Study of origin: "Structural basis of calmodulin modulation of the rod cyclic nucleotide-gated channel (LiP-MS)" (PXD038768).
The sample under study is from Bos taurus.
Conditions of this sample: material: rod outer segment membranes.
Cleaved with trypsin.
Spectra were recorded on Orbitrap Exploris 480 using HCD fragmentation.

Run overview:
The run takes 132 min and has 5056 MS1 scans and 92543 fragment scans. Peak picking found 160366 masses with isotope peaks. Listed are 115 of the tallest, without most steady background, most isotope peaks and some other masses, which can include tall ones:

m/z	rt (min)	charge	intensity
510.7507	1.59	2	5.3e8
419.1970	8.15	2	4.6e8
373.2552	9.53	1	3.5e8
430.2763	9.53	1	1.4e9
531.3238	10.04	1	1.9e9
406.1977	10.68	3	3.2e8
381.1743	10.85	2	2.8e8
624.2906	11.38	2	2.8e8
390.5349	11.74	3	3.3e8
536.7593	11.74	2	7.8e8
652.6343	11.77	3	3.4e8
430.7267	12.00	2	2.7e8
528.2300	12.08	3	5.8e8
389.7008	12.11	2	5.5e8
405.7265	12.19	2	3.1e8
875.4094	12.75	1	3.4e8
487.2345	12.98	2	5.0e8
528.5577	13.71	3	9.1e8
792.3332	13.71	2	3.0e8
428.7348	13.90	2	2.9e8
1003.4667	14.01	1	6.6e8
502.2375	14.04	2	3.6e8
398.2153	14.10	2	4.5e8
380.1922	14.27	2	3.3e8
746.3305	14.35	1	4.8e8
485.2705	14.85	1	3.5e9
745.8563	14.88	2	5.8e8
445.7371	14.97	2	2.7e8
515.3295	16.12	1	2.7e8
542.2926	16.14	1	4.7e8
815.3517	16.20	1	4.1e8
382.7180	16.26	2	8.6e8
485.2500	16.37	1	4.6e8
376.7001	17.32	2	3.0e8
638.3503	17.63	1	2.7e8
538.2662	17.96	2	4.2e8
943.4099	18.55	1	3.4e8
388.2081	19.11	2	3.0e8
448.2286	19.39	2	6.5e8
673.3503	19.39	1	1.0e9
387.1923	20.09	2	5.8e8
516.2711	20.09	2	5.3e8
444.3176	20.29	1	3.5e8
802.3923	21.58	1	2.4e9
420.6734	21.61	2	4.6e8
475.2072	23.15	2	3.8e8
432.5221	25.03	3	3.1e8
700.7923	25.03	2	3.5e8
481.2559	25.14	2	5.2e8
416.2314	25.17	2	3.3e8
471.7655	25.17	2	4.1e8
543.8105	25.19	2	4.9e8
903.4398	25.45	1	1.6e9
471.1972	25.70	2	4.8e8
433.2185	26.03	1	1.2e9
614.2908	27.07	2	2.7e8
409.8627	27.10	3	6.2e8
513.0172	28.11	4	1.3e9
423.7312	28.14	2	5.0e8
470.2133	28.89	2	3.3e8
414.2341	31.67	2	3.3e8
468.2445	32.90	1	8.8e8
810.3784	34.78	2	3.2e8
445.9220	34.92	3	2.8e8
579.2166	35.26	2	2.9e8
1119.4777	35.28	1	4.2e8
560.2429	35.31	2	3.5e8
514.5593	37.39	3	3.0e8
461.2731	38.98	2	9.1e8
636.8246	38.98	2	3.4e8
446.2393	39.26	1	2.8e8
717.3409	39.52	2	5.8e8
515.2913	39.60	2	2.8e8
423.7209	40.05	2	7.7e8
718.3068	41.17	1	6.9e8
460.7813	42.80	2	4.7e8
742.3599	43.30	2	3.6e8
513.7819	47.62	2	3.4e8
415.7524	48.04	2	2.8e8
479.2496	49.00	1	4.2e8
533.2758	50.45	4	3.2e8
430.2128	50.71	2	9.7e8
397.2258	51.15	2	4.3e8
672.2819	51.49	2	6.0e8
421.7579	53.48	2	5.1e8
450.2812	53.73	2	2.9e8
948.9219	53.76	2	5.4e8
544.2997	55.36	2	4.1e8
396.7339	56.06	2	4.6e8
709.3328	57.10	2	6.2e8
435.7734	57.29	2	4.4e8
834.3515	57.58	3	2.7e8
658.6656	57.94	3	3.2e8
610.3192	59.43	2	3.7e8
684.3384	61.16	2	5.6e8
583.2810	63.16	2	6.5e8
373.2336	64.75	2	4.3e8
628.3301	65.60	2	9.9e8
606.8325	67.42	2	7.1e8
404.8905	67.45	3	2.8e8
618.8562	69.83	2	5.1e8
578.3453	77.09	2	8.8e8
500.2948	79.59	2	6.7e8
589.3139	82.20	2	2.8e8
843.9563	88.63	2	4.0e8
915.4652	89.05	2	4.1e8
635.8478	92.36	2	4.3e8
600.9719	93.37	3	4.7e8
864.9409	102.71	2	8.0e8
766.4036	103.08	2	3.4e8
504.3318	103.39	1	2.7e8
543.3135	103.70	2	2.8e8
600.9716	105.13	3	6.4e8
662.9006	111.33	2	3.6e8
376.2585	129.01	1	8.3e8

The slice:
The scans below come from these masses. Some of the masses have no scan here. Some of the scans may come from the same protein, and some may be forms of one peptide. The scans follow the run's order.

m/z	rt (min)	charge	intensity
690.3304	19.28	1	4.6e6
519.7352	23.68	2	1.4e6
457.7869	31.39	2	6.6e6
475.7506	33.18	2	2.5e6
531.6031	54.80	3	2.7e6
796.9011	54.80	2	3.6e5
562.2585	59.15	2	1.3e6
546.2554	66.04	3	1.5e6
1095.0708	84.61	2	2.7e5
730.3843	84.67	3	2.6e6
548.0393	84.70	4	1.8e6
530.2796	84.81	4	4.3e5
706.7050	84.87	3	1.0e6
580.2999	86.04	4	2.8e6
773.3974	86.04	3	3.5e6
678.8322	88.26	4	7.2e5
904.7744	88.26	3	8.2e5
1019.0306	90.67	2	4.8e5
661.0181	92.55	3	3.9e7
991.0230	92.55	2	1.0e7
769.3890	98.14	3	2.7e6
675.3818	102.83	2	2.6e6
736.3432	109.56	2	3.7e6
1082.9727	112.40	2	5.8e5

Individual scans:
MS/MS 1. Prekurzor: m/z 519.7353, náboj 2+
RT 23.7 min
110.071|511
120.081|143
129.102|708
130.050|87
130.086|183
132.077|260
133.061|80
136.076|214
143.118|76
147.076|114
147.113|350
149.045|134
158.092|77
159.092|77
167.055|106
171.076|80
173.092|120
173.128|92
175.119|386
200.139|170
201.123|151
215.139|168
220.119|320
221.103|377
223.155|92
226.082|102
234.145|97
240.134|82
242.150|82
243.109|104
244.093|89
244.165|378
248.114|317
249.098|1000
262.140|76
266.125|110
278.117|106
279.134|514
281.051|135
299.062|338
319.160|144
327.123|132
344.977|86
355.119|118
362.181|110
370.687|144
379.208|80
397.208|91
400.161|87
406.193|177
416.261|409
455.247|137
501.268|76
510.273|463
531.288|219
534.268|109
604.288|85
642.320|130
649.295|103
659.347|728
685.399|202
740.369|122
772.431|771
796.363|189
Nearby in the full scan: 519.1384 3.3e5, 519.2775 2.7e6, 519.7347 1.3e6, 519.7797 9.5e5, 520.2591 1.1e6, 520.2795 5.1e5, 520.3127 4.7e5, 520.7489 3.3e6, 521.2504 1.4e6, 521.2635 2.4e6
Annotation:
110.071 immonium H
120.081 immonium F
129.102 y1-H2O
130.086 y1-NH3
136.076 immonium Y
147.113 y1
226.082 b2-NH3
234.145 y2
243.109 b2
362.181 a3
397.208 y3
534.268 y4
649.295 y5
796.363 y6
Likeliest peptide: NQFDHYSK [confident]
From: Acetylcholinesterase (ACHE, P23795)

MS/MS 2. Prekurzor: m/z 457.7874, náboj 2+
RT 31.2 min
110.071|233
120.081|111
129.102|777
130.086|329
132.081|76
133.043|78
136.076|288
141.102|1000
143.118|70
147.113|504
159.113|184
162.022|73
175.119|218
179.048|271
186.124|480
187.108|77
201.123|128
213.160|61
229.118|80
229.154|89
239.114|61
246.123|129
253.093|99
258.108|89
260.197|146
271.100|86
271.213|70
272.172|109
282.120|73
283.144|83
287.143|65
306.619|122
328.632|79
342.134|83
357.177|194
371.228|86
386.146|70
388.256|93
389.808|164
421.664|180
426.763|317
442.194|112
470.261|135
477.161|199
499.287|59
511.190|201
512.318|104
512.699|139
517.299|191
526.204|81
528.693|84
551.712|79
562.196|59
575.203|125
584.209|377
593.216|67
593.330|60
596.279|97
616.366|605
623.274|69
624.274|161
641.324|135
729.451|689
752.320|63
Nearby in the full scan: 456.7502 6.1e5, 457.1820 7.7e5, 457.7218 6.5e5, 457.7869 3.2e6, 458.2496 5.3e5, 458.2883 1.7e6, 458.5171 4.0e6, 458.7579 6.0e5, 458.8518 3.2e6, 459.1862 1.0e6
Annotation:
129.102 y1-H2O
130.086 y1-NH3
147.113 y1
186.124 b1
260.197 y2
271.213 a2
357.177 internal-VEQ
371.228 y3-NH3
388.256 y3
470.261 internal-LVEQ
499.287 y4-H2O
517.299 y4
616.366 y5
729.451 y6
Likeliest peptide: [Carbamidomethyl]-KLVEQLK [probable]; alternatively K[Carbamidomethyl]LVEQLK [unlikely]
From: Guanine nucleotide-binding protein G(I)/G(S)/G(O) subunit gamma-2 (GNG2, P63212) (or a close relative)

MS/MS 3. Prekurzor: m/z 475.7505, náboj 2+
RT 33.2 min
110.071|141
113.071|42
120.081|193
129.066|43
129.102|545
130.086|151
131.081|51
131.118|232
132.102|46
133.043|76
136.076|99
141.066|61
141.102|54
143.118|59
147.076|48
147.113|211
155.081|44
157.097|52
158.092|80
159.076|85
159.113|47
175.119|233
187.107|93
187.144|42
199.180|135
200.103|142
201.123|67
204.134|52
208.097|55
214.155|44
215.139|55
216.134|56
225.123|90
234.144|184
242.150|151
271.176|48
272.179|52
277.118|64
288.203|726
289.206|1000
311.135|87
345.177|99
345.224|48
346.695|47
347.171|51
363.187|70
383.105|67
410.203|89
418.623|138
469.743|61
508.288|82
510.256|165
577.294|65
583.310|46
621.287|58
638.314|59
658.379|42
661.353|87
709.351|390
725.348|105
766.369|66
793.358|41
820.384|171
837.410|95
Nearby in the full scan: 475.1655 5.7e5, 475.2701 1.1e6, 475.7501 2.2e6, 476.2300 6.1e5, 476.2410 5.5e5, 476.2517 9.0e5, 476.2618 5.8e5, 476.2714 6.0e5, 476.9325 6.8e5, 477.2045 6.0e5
Annotation:
120.081 immonium F
129.102 y1-H2O
130.086 y1-NH3
147.113 y1
214.155 a2
216.134 y2-H2O
225.123 b2-NH3
234.144 y2
242.150 b2
345.177 y3-H2O
347.171 internal-AQF
363.187 y3
410.203 y7-H2O++
510.256 y4
621.287 y5-NH3
638.314 y5
709.351 y6
820.384 y7-NH3
837.410 y7
Likeliest peptide: IQAQFESK [confident]
From: Guanine nucleotide-binding protein G(o) subunit alpha (GNAO1, P08239)

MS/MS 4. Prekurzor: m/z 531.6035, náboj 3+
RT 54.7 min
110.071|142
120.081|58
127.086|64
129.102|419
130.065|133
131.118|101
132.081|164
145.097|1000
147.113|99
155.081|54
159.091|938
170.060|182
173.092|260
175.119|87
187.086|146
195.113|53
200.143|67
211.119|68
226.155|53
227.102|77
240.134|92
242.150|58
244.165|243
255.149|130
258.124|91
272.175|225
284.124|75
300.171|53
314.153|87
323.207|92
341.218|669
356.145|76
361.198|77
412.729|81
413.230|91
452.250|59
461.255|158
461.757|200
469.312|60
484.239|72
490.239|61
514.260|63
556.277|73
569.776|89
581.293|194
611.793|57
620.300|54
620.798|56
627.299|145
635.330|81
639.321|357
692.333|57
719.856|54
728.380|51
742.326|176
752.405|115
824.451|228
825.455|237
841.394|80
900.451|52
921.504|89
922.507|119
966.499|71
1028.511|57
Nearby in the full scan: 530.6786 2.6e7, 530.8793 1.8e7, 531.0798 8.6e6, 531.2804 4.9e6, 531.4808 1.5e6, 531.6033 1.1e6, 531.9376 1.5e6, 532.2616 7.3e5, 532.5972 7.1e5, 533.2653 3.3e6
Annotation:
110.071 immonium H
159.091 immonium W
175.119 y1
211.119 b2-NH3
314.153 y4++
361.198 y2
490.239 y3
627.299 y4
639.321 b6
742.326 y5
752.405 b7
841.394 y6
966.499 b9
Likeliest peptide: ARPAQDLVDHEWR [confident]
From: Acetylcholinesterase (ACHE, P23795)
Probable co-eluting peptide: TAWLQGAGPHRPAPGETPPEEKPPK/5 at m/z 530.48, with y1 147.113, b2 173.092, y2 244.165, y3 341.218, y4 469.312, y7 824.451, y8 921.504

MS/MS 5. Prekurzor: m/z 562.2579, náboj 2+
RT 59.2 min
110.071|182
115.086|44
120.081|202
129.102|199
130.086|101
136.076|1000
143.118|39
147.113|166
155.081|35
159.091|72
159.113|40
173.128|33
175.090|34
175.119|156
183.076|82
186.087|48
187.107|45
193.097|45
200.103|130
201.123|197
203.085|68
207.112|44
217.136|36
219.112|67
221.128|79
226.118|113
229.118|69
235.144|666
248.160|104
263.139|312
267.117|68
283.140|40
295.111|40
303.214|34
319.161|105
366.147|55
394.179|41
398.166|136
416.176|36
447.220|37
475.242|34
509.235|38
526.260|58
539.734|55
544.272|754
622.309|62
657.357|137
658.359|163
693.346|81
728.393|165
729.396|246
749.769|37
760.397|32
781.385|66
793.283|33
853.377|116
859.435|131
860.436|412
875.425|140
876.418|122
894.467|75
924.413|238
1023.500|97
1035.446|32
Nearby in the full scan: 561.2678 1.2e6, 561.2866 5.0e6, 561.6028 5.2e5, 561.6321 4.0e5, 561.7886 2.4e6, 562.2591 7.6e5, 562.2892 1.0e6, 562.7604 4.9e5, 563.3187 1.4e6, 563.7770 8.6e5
Annotation:
120.081 immonium F
159.091 immonium W
175.119 y1
183.076 b2-NH3
200.103 b2
475.242 y3
622.309 y4
693.346 y5
853.377 y6
924.413 y7
1035.446 y8-NH3
Likeliest peptide: AQAC[Carbamidomethyl]AFWNR [probable]
From: Acetylcholinesterase (ACHE, P23795)
Probable co-eluting peptide: DLLFRDDTK/2 at m/z 561.79, with y1 147.113, b2 229.118, y2 248.160, b6 760.397, y6 781.385, b7 875.425, y7 894.467

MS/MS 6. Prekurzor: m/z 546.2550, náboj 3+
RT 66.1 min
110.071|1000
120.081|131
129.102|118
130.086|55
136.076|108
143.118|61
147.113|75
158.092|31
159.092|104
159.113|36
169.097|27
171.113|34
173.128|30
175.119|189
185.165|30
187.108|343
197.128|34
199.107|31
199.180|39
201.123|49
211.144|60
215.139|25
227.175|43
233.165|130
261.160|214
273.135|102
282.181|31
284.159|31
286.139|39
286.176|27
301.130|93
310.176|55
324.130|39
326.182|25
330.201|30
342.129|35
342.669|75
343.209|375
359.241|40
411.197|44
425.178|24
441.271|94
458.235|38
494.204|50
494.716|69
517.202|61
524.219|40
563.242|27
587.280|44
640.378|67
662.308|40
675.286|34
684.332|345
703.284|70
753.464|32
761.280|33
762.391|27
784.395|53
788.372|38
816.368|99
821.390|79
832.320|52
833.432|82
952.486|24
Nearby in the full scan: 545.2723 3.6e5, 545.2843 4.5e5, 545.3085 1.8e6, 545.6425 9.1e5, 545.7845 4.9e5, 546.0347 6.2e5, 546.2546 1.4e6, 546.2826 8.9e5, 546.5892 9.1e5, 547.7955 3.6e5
Annotation:
110.071 immonium H
136.076 immonium Y
158.092 y1-NH3
159.092 immonium W
169.097 internal-PA
175.119 y1
273.135 a2
301.130 b2
326.182 y3-NH3
342.129 internal-PED
342.669 y6++
343.209 y3
411.197 y7++
458.235 y4
517.202 b4
587.280 y5
675.286 a5
684.332 y6
703.284 b5
788.372 a6
816.368 b6
821.390 y7
Likeliest peptide: HYTDWLHPEDPAR [confident]
From: Acetylcholinesterase (ACHE, P23795)

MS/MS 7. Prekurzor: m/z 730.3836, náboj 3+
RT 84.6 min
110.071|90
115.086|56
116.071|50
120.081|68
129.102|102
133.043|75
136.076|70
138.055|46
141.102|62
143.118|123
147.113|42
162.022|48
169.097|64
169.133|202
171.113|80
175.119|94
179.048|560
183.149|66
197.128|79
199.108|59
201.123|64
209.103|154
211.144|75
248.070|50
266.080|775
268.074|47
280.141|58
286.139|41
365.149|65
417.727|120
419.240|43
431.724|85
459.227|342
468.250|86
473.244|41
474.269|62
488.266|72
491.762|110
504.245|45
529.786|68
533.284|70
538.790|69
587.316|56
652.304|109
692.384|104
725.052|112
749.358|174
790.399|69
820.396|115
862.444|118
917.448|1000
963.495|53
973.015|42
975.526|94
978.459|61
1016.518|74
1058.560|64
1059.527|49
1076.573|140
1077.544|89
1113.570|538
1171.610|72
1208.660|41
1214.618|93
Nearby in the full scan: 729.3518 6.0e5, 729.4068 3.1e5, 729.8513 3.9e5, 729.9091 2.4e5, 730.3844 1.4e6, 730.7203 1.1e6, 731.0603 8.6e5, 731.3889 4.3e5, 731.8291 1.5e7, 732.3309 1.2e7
Annotation:
110.071 immonium H
120.081 immonium F
141.102 internal-PA-CO
169.097 internal-PA
169.133 internal-PV-CO
171.113 internal-TP-CO
175.119 y1
183.149 internal-PL-CO
197.128 internal-PV
199.108 internal-TP
209.103 b2
211.144 internal-PL
280.141 b3
419.240 y3
431.724 b8++
459.227 y8++
488.266 b9++
529.786 b10-H2O++
533.284 y4
538.790 b10++
587.316 b11++
652.304 b6
749.358 b7
820.396 y7
862.444 b8
917.448 y8
975.526 b9
1016.518 y9
1058.560 b10-H2O
1076.573 b10
1113.570 y10
1214.618 y11
Likeliest peptide: AHAKEDPLLTPVPASENPFR [confident]
From: Guanine nucleotide-binding protein G(I)/G(S)/G(O) subunit gamma-2 (GNG2, P63212)

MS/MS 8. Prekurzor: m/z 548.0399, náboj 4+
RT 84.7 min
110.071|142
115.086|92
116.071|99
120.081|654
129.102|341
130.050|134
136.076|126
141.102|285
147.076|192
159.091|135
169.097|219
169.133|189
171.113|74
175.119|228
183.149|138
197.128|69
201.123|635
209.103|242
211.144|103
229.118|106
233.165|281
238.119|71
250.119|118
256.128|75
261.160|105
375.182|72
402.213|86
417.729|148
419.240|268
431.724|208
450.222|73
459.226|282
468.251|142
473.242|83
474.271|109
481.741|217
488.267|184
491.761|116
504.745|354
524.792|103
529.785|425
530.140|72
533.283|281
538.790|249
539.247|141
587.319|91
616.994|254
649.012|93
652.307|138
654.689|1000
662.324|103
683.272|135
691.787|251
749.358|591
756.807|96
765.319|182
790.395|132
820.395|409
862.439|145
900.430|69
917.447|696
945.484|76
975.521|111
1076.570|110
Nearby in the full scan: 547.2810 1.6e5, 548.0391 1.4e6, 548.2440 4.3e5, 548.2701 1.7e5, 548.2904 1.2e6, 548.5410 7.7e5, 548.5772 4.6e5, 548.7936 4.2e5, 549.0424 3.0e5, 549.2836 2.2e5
Same neutral mass as scan 7, in a different charge state and at about the same time. Shared peaks include that scan's b10++, b11++, y1, y3, y4, y7, y8 and y8++.
Annotation:
110.071 immonium H
120.081 immonium F
141.102 internal-PA-CO
169.097 internal-PA
169.133 internal-PV-CO
175.119 y1
183.149 internal-PL-CO
197.128 internal-PV
209.103 b2
211.144 internal-PL
238.119 internal-PAS-H2O
256.128 internal-PAS
375.182 b7++
402.213 y3-NH3
419.240 y3
431.724 b8++
450.222 y8-H2O++
459.226 y8++
488.267 b9++
529.785 b10-H2O++
533.283 y4
538.790 b10++
587.319 b11++
652.307 b6
662.324 y5
749.358 b7
820.395 y7
862.439 b8
917.447 y8
975.521 b9
1076.570 b10
Likeliest peptide: AHAKEDPLLTPVPASENPFR [confident]
From: Guanine nucleotide-binding protein G(I)/G(S)/G(O) subunit gamma-2 (GNG2, P63212)

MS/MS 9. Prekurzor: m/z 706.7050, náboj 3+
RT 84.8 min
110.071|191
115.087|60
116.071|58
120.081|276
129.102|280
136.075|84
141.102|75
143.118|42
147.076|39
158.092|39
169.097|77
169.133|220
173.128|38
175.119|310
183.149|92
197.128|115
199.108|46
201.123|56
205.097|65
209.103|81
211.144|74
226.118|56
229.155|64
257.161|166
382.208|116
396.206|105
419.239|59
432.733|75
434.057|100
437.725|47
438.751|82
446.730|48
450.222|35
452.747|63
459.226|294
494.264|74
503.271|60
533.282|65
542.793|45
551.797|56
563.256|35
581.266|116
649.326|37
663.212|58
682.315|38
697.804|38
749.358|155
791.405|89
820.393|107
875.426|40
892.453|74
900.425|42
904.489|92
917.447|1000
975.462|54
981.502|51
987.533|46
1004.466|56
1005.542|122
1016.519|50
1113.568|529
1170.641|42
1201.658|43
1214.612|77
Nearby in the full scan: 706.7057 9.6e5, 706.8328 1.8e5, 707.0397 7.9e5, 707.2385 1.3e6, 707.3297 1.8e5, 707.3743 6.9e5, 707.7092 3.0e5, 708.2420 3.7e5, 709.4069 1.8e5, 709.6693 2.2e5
Relative to scan 7, this peptide measures about 71.04 Da lighter. The peaks in common include that scan's y3, y4, y7, y8, y8++, y9, y10 and y11. Moved by the same mass, divided by the ion's charge: that scan's b3 to 209.103 (b2 here), b6 to 581.266 (b5 here), b8 to 791.405 (b7 here), b8++ to 396.206 (b7++ here), b9 to 904.489 (b8 here).
Annotation:
110.071 immonium H
120.081 immonium F
141.102 internal-PA-CO
158.092 y1-NH3
169.097 internal-PA
169.133 internal-PV-CO
175.119 y1
183.149 internal-PL-CO
197.128 internal-PV
199.108 internal-TP
209.103 b2
211.144 internal-PL
396.206 b7++
419.239 y3
450.222 y8-H2O++
452.747 b8++
459.226 y8++
494.264 b9-H2O++
503.271 b9++
533.282 y4
542.793 b10-H2O++
551.797 b10++
563.256 b5-H2O
581.266 b5
749.358 y6
791.405 b7
820.393 y7
900.425 y8-NH3
904.489 b8
917.447 y8
987.533 b9-H2O
1005.542 b9
1016.519 y9
1113.568 y10
1201.658 b11
1214.612 y11
Likeliest peptide: HAKEDPLLTPVPASENPFR [confident]
From: Guanine nucleotide-binding protein G(I)/G(S)/G(O) subunit gamma-2 (GNG2, P63212)

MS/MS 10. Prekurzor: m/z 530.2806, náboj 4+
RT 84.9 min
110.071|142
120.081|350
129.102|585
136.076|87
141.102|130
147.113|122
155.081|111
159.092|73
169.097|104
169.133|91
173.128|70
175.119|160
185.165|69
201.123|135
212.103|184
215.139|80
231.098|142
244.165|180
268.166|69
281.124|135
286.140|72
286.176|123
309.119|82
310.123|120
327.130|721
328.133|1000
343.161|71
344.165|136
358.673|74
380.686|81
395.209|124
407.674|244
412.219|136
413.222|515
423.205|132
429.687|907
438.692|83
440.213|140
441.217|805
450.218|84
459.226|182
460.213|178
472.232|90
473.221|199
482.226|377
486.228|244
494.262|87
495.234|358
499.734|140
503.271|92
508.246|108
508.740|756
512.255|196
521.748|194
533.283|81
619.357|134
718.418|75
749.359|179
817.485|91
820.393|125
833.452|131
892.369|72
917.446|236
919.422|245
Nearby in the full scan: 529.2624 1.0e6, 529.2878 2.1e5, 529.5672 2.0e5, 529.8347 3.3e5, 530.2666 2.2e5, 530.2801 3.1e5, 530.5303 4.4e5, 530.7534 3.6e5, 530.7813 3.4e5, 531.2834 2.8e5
Same neutral mass as scan 9, at another charge and at about the same time. The peaks in common include scan 9's b9++, y1, y4, y6, y7, y8 and y8++.
Annotation:
110.071 immonium H
120.081 immonium F
175.119 y1
450.218 y8-H2O++
459.226 y8++
494.262 b9-H2O++
503.271 b9++
533.283 y4
749.359 y6
820.393 y7
917.446 y8
Likeliest peptide: HAKEDPLLTPVPASENPFR [probable]
From: Guanine nucleotide-binding protein G(I)/G(S)/G(O) subunit gamma-2 (GNG2, P63212)

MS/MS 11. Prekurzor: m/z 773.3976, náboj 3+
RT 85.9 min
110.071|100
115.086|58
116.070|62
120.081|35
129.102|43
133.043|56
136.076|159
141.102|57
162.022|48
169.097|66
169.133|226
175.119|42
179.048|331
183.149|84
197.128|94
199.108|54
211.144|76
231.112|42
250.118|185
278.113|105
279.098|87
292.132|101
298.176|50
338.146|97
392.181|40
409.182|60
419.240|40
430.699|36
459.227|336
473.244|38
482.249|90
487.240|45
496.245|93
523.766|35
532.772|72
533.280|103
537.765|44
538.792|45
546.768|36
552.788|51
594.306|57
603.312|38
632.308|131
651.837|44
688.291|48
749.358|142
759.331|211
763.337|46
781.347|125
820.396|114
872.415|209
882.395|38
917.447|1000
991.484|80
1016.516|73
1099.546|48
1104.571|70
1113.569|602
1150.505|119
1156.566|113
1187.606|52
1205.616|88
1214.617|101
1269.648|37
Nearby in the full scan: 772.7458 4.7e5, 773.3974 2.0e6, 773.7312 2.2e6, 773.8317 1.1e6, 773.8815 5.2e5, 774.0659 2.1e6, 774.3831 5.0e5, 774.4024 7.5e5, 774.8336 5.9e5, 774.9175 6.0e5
Compared with scan 8, the neutral mass is about 129.04 Da heavier. The peaks in common include scan 8's y1, y3, y4, y7, y8 and y8++. Shifted by that mass, divided by the ion's charge: scan 8's b2 to 338.146 (b3 here), b6 to 781.347 (b7 here), b8 to 991.484 (b9 here), b8++ to 496.245 (b9++ here), b9 to 1104.571 (b10 here).
Annotation:
110.071 immonium H
120.081 immonium F
141.102 internal-PA-CO
169.097 internal-PA
169.133 internal-PV-CO
175.119 y1
183.149 internal-PL-CO
197.128 internal-PV
199.108 internal-TP
211.144 internal-PL
298.176 internal-TPV
338.146 b3
409.182 b4
419.240 y3
430.699 b8-H2O++
459.227 y8++
487.240 b9-H2O++
496.245 b9++
533.280 y4
552.788 b10++
594.306 b11-H2O++
603.312 b11++
651.837 b12++
749.358 y6
763.337 b7-H2O
781.347 b7
820.396 y7
917.447 y8
991.484 b9
1016.516 y9
1104.571 b10
1113.569 y10
1187.606 b11-H2O
1205.616 b11
1214.617 y11
Likeliest peptide: EAHAKEDPLLTPVPASENPFR [confident]
From: Guanine nucleotide-binding protein G(I)/G(S)/G(O) subunit gamma-2 (GNG2, P63212)

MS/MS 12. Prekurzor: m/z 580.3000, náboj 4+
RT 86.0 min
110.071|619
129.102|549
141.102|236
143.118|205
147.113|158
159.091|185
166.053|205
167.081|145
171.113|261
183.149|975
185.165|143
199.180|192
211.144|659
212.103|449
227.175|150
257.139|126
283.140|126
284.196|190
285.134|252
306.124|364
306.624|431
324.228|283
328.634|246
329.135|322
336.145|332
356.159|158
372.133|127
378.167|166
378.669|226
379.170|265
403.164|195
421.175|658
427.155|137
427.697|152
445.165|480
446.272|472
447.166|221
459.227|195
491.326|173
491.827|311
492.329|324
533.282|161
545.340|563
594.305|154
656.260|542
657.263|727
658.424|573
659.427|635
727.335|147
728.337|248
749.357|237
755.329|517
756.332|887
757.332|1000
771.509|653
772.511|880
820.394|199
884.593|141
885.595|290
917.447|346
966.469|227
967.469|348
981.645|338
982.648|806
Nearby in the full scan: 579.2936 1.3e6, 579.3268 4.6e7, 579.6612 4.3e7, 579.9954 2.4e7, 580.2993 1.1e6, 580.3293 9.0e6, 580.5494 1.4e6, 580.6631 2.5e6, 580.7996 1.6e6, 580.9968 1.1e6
The same neutral mass as scan 11, in a different charge state and at about the same time. Shared peaks include scan 11's y4, y6, y7, y8 and y8++.
Annotation:
110.071 immonium H
459.227 y8++
533.282 y4
594.305 b11-H2O++
749.357 y6
820.394 y7
917.447 y8
Likeliest peptide: EAHAKEDPLLTPVPASENPFR [possible]
From: Guanine nucleotide-binding protein G(I)/G(S)/G(O) subunit gamma-2 (GNG2, P63212), if the peptide is right

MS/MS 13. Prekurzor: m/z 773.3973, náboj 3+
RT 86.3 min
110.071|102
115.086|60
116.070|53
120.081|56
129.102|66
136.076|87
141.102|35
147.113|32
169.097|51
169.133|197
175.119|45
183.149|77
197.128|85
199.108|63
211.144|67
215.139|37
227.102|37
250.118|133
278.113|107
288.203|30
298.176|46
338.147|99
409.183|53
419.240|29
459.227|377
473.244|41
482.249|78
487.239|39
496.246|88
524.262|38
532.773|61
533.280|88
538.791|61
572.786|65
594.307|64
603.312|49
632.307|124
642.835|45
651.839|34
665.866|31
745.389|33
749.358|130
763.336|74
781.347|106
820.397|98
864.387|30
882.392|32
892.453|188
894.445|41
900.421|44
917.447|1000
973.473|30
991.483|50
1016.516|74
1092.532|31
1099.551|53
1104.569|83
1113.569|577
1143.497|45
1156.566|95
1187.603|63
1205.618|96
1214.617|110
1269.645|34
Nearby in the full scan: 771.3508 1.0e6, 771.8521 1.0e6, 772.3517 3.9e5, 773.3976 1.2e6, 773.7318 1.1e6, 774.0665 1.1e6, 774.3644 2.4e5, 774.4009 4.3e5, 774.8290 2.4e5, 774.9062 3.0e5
The same precursor as scan 11 and at about the same time. The peaks in common include that scan's y4, y6, y7, y8, y8++, y9, y10 and y11.
Annotation:
110.071 immonium H
120.081 immonium F
141.102 internal-PA-CO
169.097 internal-PA
169.133 internal-PV-CO
175.119 y1
183.149 internal-PL-CO
197.128 internal-PV
199.108 internal-TP
211.144 internal-PL
215.139 internal-LT
298.176 internal-TPV
338.147 b3
409.183 b4
419.240 y3
459.227 y8++
487.239 b9-H2O++
496.246 b9++
533.280 y4
594.307 b11-H2O++
603.312 b11++
642.835 b12-H2O++
651.839 b12++
749.358 y6
763.336 b7-H2O
781.347 b7
820.397 y7
900.421 y8-NH3
917.447 y8
973.473 b9-H2O
991.483 b9
1016.516 y9
1104.569 b10
1113.569 y10
1187.603 b11-H2O
1205.618 b11
1214.617 y11
Likeliest peptide: EAHAKEDPLLTPVPASENPFR [confident]
From: Guanine nucleotide-binding protein G(I)/G(S)/G(O) subunit gamma-2 (GNG2, P63212)

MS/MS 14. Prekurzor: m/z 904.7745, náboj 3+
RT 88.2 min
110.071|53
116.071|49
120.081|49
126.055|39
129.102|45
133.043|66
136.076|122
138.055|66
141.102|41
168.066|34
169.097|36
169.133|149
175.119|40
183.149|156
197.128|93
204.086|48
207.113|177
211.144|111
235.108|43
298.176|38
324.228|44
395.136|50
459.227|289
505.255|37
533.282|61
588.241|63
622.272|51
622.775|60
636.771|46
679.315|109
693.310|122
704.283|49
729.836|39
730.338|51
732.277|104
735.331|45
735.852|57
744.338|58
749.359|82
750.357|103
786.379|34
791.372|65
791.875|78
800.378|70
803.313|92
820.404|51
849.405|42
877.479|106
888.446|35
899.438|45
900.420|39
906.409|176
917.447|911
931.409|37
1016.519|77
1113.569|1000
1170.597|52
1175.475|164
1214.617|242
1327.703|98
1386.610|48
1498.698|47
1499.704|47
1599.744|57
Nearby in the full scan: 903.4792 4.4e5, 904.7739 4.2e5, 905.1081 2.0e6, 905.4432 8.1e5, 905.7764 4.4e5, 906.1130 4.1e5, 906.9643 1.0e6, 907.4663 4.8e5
Against scan 11, the neutral mass is about 394.13 Da heavier. The peaks in common include that scan's y1, y4, y6, y8, y8++, y9, y10 and y11. Shifted by that mass, divided by the ion's charge: scan 11's b3 to 732.277 (b6 here), b4 to 803.313 (b7 here), b7 to 1175.475 (b10 here), b9++ to 693.310 (b12++ here), b10 to 1498.698 (b13 here).
Annotation:
110.071 immonium H
120.081 immonium F
133.043 immonium C(cam)
136.076 immonium Y
141.102 internal-PA-CO
169.097 internal-PA
169.133 internal-PV-CO
175.119 y1
183.149 internal-PL-CO
197.128 internal-PV
207.113 a2
211.144 internal-PL
235.108 b2
298.176 internal-TPV
324.228 internal-PLL
395.136 b3
459.227 y8++
533.282 y4
588.241 b10++
636.771 b11++
693.310 b12++
704.283 a6
732.277 b6
749.359 y6
791.372 b14-H2O++
791.875 b14-H2O++ isotope
800.378 b14++
803.313 b7
899.438 y8-H2O
900.420 y8-NH3
917.447 y8
931.409 b8
1016.519 y9
1113.569 y10
1175.475 b10
1214.617 y11
1327.703 y12
1498.698 b13
1499.704 b13 isotope
1599.744 b14
Likeliest peptide: AYC[Carbamidomethyl]EAHAKEDPLLTPVPASENPFR [confident]
From: Guanine nucleotide-binding protein G(I)/G(S)/G(O) subunit gamma-2 (GNG2, P63212)

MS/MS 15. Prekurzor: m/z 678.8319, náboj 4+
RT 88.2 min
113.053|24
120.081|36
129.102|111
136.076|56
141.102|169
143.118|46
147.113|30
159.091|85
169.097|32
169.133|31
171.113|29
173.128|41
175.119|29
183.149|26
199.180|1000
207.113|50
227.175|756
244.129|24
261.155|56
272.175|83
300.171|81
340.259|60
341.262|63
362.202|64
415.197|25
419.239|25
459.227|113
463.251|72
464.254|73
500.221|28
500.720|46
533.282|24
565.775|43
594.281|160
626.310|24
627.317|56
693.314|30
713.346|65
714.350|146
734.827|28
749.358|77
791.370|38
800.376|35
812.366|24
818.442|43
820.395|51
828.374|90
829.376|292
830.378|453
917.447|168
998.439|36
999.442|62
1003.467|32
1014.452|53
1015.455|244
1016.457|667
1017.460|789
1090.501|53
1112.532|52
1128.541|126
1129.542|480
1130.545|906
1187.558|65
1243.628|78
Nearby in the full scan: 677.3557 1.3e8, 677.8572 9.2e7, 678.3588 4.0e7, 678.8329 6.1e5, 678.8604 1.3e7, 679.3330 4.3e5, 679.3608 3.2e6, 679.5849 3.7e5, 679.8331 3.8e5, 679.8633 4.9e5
The same neutral mass as scan 14, in a different charge state and at about the same time. Shared peaks include that scan's b12++, b14++, y1, y4, y6, y8 and y8++.
Annotation:
120.081 immonium F
136.076 immonium Y
175.119 y1
207.113 a2
419.239 y3
459.227 y8++
533.282 y4
693.314 b12++
749.358 y6
791.370 b14-H2O++
800.376 b14++
820.395 y7
917.447 y8
1187.558 b22-NH3++
Likeliest peptide: AYC[Carbamidomethyl]EAHAKEDPLLTPVPASENPFR [probable]
From: Guanine nucleotide-binding protein G(I)/G(S)/G(O) subunit gamma-2 (GNG2, P63212)

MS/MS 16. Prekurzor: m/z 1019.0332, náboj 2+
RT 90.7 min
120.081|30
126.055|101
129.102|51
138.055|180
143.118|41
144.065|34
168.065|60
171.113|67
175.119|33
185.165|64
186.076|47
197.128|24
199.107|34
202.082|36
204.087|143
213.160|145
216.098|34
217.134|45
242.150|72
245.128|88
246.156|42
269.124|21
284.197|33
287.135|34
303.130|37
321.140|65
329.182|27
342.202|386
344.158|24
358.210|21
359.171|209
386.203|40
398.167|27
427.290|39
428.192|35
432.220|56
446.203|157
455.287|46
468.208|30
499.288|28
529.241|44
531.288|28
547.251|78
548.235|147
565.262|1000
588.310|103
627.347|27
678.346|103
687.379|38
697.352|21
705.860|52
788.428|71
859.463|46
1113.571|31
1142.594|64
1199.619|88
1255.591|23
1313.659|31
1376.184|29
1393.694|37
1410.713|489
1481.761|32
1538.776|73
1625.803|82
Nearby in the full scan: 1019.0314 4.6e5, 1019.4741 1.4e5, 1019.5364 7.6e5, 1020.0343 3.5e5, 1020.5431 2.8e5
Annotation:
143.118 a2
171.113 b2
175.119 y1
216.098 internal-SGA
246.156 y2
269.124 internal-PNG
284.197 b3
329.182 internal-LQS
344.158 internal-QSGA
359.171 internal-WAT
386.203 internal-LQSG
432.220 y4
499.288 b5
531.288 y5
588.310 y6
627.347 b7
687.379 y7
697.352 y14-NH3++
705.860 y14++
788.428 y8
859.463 y9
1142.594 y11
1199.619 y12
1313.659 y13
1393.694 y14-NH3
1410.713 y14
1481.761 y15
1538.776 y16
1625.803 y17
Likeliest peptide: AVLQSGAPNGPWATVGVGEAR [confident]
From: Acetylcholinesterase (ACHE, P23795)

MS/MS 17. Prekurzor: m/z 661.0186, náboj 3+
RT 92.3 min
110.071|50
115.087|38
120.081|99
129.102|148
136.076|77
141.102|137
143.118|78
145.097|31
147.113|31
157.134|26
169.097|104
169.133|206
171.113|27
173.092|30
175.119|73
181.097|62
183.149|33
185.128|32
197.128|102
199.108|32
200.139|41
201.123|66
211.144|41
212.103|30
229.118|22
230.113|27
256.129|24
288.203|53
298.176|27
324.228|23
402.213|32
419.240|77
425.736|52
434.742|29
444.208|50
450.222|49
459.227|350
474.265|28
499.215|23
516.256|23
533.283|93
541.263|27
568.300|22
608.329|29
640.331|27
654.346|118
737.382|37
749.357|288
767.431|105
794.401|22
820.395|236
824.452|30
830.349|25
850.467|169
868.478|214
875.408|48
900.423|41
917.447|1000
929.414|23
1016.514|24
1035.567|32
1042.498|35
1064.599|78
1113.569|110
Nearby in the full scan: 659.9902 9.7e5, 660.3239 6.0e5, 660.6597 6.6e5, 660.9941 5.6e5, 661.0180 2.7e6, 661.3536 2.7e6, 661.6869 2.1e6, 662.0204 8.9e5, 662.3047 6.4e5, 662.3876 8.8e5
Compared with scan 9, this peptide measures about 137.06 Da lighter. Recurring here: that scan's y3, y4, y6, y7, y8, y8++, y9 and y10. Shifted by that mass, divided by the ion's charge: that scan's b5 to 444.208 (b4 here), b7 to 654.346 (b6 here), b8 to 767.431 (b7 here), b9 to 868.478 (b8 here), b9++ to 434.742 (b8++ here).
Annotation:
120.081 immonium F
141.102 internal-PA-CO
169.097 internal-PA
169.133 internal-PV-CO
171.113 internal-TP-CO
175.119 y1
181.097 internal-TP-H2O
183.149 internal-PL-CO
197.128 internal-PV
199.108 internal-TP
200.139 b2
211.144 internal-PL
212.103 internal-NP
256.129 internal-PAS
298.176 internal-TPV
324.228 internal-PLL
402.213 y3-NH3
419.240 y3
425.736 b8-H2O++
434.742 b8++
444.208 b4
450.222 y8-H2O++
459.227 y8++
474.265 b9-H2O++
499.215 internal-PASEN
516.256 y4-NH3
533.283 y4
541.263 b5
608.329 b12-NH3++
654.346 b6
749.357 y6
767.431 b7
820.395 y7
850.467 b8-H2O
868.478 b8
900.423 y8-NH3
917.447 y8
1016.514 y9
1064.599 b10
1113.569 y10
Likeliest peptide: AKEDPLLTPVPASENPFR [confident]
From: Guanine nucleotide-binding protein G(I)/G(S)/G(O) subunit gamma-2 (GNG2, P63212)

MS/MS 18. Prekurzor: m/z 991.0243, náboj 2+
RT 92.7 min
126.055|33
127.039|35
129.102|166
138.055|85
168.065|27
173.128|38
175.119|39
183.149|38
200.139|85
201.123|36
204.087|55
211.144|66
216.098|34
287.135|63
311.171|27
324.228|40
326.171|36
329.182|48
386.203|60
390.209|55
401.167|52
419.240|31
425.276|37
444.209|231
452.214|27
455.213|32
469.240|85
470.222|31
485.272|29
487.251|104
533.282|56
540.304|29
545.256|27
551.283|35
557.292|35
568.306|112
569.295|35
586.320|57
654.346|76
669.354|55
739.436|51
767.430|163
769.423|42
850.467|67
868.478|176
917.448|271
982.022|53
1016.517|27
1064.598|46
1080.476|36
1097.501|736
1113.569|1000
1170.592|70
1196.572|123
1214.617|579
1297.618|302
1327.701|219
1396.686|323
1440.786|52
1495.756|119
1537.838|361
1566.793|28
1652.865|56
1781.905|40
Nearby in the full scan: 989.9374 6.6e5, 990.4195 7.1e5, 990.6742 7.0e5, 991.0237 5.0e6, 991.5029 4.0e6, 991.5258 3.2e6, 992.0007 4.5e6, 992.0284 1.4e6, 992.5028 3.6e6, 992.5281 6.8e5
The same neutral mass as scan 17, at another charge and at about the same time. Recurring here: scan 17's b8, b10, y1, y3, y4, y8, y9 and y10.
Annotation:
175.119 y1
183.149 internal-PL-CO
200.139 b2
211.144 internal-PL
311.171 b3-H2O
324.228 internal-PLL
326.171 internal-DPL
329.182 b3
419.240 y3
425.276 internal-PLLT
444.209 b4
455.213 internal-EDPL
470.222 internal-KEDP
533.282 y4
557.292 y10++
654.346 b6
739.436 a7
767.430 b7
769.423 y14++
850.467 b8-H2O
868.478 b8
917.448 y8
982.022 p-H2O++
1016.517 y9
1064.598 b10
1113.569 y10
1214.617 y11
1327.701 y12
1440.786 y13
1537.838 y14
1652.865 y15
1781.905 y16
Likeliest peptide: AKEDPLLTPVPASENPFR [confident]
From: Guanine nucleotide-binding protein G(I)/G(S)/G(O) subunit gamma-2 (GNG2, P63212)

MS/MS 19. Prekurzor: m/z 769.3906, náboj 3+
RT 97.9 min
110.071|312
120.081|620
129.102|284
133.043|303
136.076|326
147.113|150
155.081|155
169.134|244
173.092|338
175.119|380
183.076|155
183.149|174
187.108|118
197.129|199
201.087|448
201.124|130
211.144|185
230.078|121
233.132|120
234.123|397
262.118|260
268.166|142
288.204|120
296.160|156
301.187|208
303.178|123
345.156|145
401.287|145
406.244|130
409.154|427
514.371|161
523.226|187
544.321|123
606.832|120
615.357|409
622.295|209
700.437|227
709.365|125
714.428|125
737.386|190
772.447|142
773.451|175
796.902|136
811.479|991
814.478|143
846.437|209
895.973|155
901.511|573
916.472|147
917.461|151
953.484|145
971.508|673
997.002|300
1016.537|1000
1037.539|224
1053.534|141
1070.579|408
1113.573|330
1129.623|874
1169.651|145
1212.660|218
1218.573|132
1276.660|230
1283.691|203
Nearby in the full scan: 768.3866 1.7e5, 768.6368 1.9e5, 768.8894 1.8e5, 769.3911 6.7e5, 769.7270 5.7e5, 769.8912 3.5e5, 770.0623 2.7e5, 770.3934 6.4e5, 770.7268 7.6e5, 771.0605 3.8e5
Annotation:
110.071 immonium H
133.043 immonium C(cam)
173.092 a2
175.119 y1
183.076 b2-H2O
201.087 b2
268.166 internal-PVA
296.160 b3-H2O
303.178 y3
406.244 y8++
544.321 y5
615.357 y6
714.428 y7
796.902 y15++
811.479 y8
846.437 y16++
895.973 y17++
953.484 y18++
971.508 y9
997.002 y19++
1053.534 y20++
1070.579 y10
1169.651 y11
1218.573 b12-H2O
1283.691 y12
Likeliest peptide: EALSDVVGDHNVVC[Carbamidomethyl]PVAQLAGR [confident]
From: Acetylcholinesterase (ACHE, P23795)

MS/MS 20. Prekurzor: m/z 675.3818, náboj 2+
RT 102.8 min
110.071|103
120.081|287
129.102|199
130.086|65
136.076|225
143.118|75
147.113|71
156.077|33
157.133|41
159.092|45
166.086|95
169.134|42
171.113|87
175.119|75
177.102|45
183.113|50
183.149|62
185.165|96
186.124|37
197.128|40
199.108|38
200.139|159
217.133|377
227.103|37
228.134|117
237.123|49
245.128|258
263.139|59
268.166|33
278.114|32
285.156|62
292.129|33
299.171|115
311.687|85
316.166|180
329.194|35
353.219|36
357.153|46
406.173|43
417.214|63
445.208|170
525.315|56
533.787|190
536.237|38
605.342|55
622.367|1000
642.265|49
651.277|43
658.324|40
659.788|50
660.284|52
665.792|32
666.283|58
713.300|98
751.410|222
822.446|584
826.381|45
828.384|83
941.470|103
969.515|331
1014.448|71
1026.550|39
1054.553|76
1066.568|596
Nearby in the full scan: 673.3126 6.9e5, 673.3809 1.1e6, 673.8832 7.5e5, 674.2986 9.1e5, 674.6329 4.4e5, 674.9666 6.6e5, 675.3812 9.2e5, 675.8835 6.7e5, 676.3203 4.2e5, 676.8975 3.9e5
Annotation:
120.081 immonium F
143.118 a2
169.134 internal-PV-CO
171.113 b2
175.119 y1
197.128 internal-PV
199.108 internal-EP-CO
217.133 internal-PF-CO
227.103 internal-EP
245.128 internal-PF
268.166 internal-GIP
311.687 y6++
316.166 internal-PFA
329.194 y3
445.208 internal-PFAE
525.315 y5
533.787 y10++
605.342 y6-NH3
622.367 y6
751.410 y7
822.446 y8
969.515 y9
1066.568 y10
Likeliest peptide: LGIPFAEPPVGPR [confident]
From: Acetylcholinesterase (ACHE, P23795)

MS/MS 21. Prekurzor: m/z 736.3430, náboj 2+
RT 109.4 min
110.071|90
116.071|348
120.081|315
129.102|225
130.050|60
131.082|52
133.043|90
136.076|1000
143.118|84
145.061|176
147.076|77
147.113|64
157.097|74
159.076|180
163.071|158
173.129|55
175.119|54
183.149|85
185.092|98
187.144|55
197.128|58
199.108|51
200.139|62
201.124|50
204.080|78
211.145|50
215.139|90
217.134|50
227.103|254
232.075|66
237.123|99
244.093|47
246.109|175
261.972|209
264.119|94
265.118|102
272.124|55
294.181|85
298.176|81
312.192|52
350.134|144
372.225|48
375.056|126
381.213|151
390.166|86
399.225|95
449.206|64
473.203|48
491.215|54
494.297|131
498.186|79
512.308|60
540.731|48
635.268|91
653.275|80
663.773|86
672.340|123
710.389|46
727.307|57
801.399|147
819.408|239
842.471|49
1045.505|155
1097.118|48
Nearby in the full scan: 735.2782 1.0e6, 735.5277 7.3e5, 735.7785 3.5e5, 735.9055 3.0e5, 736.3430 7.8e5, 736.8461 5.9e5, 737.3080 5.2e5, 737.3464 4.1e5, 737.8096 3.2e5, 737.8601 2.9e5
Annotation:
120.081 immonium F
131.082 internal-TG-CO
133.043 immonium C(cam)
136.076 immonium Y
145.061 y2-H2O
157.097 a2
159.076 internal-TG
163.071 y2
183.149 internal-PL-CO
185.092 b2
187.144 internal-LT-CO
197.128 internal-LT-H2O
199.108 internal-PE-CO
211.145 internal-PL
215.139 internal-LT
227.103 internal-PE
237.123 internal-YT-CO
246.109 y3-H2O
264.119 y3
265.118 internal-YT
294.181 internal-PLT-H2O
298.176 b3
312.192 internal-PLT
381.213 b4-H2O
390.166 internal-PEY
399.225 b4
491.215 internal-PEYT
494.297 b5-H2O
512.308 b5
635.268 y6-H2O
653.275 y6
672.340 b6
801.399 b7-H2O
819.408 b7
1045.505 b9
Likeliest peptide: SPLTIC[Carbamidomethyl]FPEYTGS [confident]
From: Guanine nucleotide-binding protein G(o) subunit alpha (GNAO1, P08239)

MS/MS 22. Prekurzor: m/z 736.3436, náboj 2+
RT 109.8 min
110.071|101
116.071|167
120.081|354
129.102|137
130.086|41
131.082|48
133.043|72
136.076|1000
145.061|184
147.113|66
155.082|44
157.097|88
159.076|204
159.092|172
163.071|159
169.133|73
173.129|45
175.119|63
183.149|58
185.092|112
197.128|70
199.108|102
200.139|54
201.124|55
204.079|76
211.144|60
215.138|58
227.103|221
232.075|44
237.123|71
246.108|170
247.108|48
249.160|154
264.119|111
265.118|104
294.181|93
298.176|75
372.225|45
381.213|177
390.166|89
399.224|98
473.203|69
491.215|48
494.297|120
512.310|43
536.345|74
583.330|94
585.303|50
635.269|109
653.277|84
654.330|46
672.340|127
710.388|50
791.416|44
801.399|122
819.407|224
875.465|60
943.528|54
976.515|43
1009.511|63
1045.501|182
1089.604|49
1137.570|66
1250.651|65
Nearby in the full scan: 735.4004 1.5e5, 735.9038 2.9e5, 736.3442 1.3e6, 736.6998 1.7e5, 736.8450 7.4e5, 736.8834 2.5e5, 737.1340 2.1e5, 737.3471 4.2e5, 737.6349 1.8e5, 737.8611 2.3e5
Same precursor as scan 21 and at about the same time. Recurring here: that scan's b4, b5, b6, b7, b9, y2, y3 and y6.
Annotation:
120.081 immonium F
131.082 internal-TG-CO
133.043 immonium C(cam)
136.076 immonium Y
145.061 y2-H2O
157.097 a2
159.076 internal-TG
163.071 y2
183.149 internal-PL-CO
185.092 b2
197.128 internal-LT-H2O
199.108 internal-PE-CO
211.144 internal-PL
215.138 internal-LT
227.103 internal-PE
237.123 internal-YT-CO
246.108 y3-H2O
247.108 internal-YT-H2O
264.119 y3
265.118 internal-YT
298.176 b3
381.213 b4-H2O
390.166 internal-PEY
399.224 b4
491.215 internal-PEYT
494.297 b5-H2O
512.310 b5
585.303 internal-PLTIC[Carbamidomethyl]
635.269 y6-H2O
653.277 y6
654.330 b6-H2O
672.340 b6
791.416 a7
801.399 b7-H2O
819.407 b7
1045.501 b9
Likeliest peptide: SPLTIC[Carbamidomethyl]FPEYTGS [confident]
From: Guanine nucleotide-binding protein G(o) subunit alpha (GNAO1, P08239)

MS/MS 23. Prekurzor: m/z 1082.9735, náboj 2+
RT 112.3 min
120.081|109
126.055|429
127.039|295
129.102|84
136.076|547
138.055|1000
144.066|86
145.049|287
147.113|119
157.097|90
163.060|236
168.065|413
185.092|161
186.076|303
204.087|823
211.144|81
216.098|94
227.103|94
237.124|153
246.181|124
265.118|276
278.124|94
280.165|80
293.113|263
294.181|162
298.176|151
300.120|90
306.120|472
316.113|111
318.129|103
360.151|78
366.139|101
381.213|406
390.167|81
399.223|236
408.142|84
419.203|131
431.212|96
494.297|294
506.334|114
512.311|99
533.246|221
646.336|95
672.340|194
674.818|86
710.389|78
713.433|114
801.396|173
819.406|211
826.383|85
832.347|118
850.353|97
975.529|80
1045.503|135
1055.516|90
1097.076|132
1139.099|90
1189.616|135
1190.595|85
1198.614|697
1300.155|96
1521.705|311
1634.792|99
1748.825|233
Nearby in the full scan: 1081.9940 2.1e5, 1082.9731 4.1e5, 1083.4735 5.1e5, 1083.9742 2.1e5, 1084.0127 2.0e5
Relative to scan 22, the neutral mass is about 693.26 Da heavier. Recurring here: scan 22's b2, b3, b4, b5, b6, b7 and b9.
Annotation:
120.081 immonium F
136.076 immonium Y
157.097 a2
185.092 b2
280.165 b3-H2O
298.176 b3
316.113 y3-H2O
360.151 internal-TGSN
381.213 b4-H2O
390.167 internal-PEY
399.223 b4
408.142 internal-YED
494.297 b5-H2O
512.311 b5
672.340 b6
801.396 b7-H2O
819.406 b7
1045.503 b9
Likeliest peptide: SPLTIC[Carbamidomethyl]FPEYTGSNTYEDA [probable]
From: Guanine nucleotide-binding protein G(o) subunit alpha (GNAO1, P08239)

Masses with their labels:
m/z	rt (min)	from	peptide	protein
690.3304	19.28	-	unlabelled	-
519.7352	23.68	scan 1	NQFDHYSK	ACHE
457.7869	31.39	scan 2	[Carbamidomethyl]-KLVEQLK (site uncertain)	GNG2 (or a close relative)
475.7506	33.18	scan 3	IQAQFESK	GNAO1
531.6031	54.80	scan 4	ARPAQDLVDHEWR	ACHE
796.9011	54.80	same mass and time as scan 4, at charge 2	ARPAQDLVDHEWR	ACHE
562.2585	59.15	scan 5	AQAC[Carbamidomethyl]AFWNR	ACHE
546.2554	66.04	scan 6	HYTDWLHPEDPAR	ACHE
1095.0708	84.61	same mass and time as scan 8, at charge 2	AHAKEDPLLTPVPASENPFR	GNG2
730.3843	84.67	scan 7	AHAKEDPLLTPVPASENPFR	GNG2
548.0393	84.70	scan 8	AHAKEDPLLTPVPASENPFR	GNG2
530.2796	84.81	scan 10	HAKEDPLLTPVPASENPFR	GNG2
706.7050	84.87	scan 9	HAKEDPLLTPVPASENPFR	GNG2
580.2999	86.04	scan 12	EAHAKEDPLLTPVPASENPFR (uncertain)	GNG2, if the peptide is right
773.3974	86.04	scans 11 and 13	EAHAKEDPLLTPVPASENPFR	GNG2
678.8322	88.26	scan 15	AYC[Carbamidomethyl]EAHAKEDPLLTPVPASENPFR	GNG2
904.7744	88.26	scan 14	AYC[Carbamidomethyl]EAHAKEDPLLTPVPASENPFR	GNG2
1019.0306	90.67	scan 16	AVLQSGAPNGPWATVGVGEAR	ACHE
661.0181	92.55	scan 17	AKEDPLLTPVPASENPFR	GNG2
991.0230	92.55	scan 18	AKEDPLLTPVPASENPFR	GNG2
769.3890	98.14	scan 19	EALSDVVGDHNVVC[Carbamidomethyl]PVAQLAGR	ACHE
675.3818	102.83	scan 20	LGIPFAEPPVGPR	ACHE
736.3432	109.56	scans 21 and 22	SPLTIC[Carbamidomethyl]FPEYTGS	GNAO1
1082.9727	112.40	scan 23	SPLTIC[Carbamidomethyl]FPEYTGSNTYEDA	GNAO1

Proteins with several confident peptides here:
- Scans 1, 4, 5, 6, 16, 19 and 20: 7 peptides of Acetylcholinesterase (ACHE, P23795). These scans cover residues 63-75, 255-275, 305-317, 411-423, 426-447, 556-564 and 599-606 of its 613 residues.
- Scans 2, 7, 8, 9, 10, 11, 13, 14, 15, 17 and 18: 6 peptides of Guanine nucleotide-binding protein G(I)/G(S)/G(O) subunit gamma-2 (GNG2, P63212). These scans cover residues 14-20 and 39-62 of its 71 residues. 1 of the peptides could also come from a close relative. Scan 12 may belong here too.
- Scans 3, 21, 22 and 23: 3 peptides of Guanine nucleotide-binding protein G(o) subunit alpha (GNAO1, P08239). These scans cover residues 282-300 and 304-311 of its 354 residues.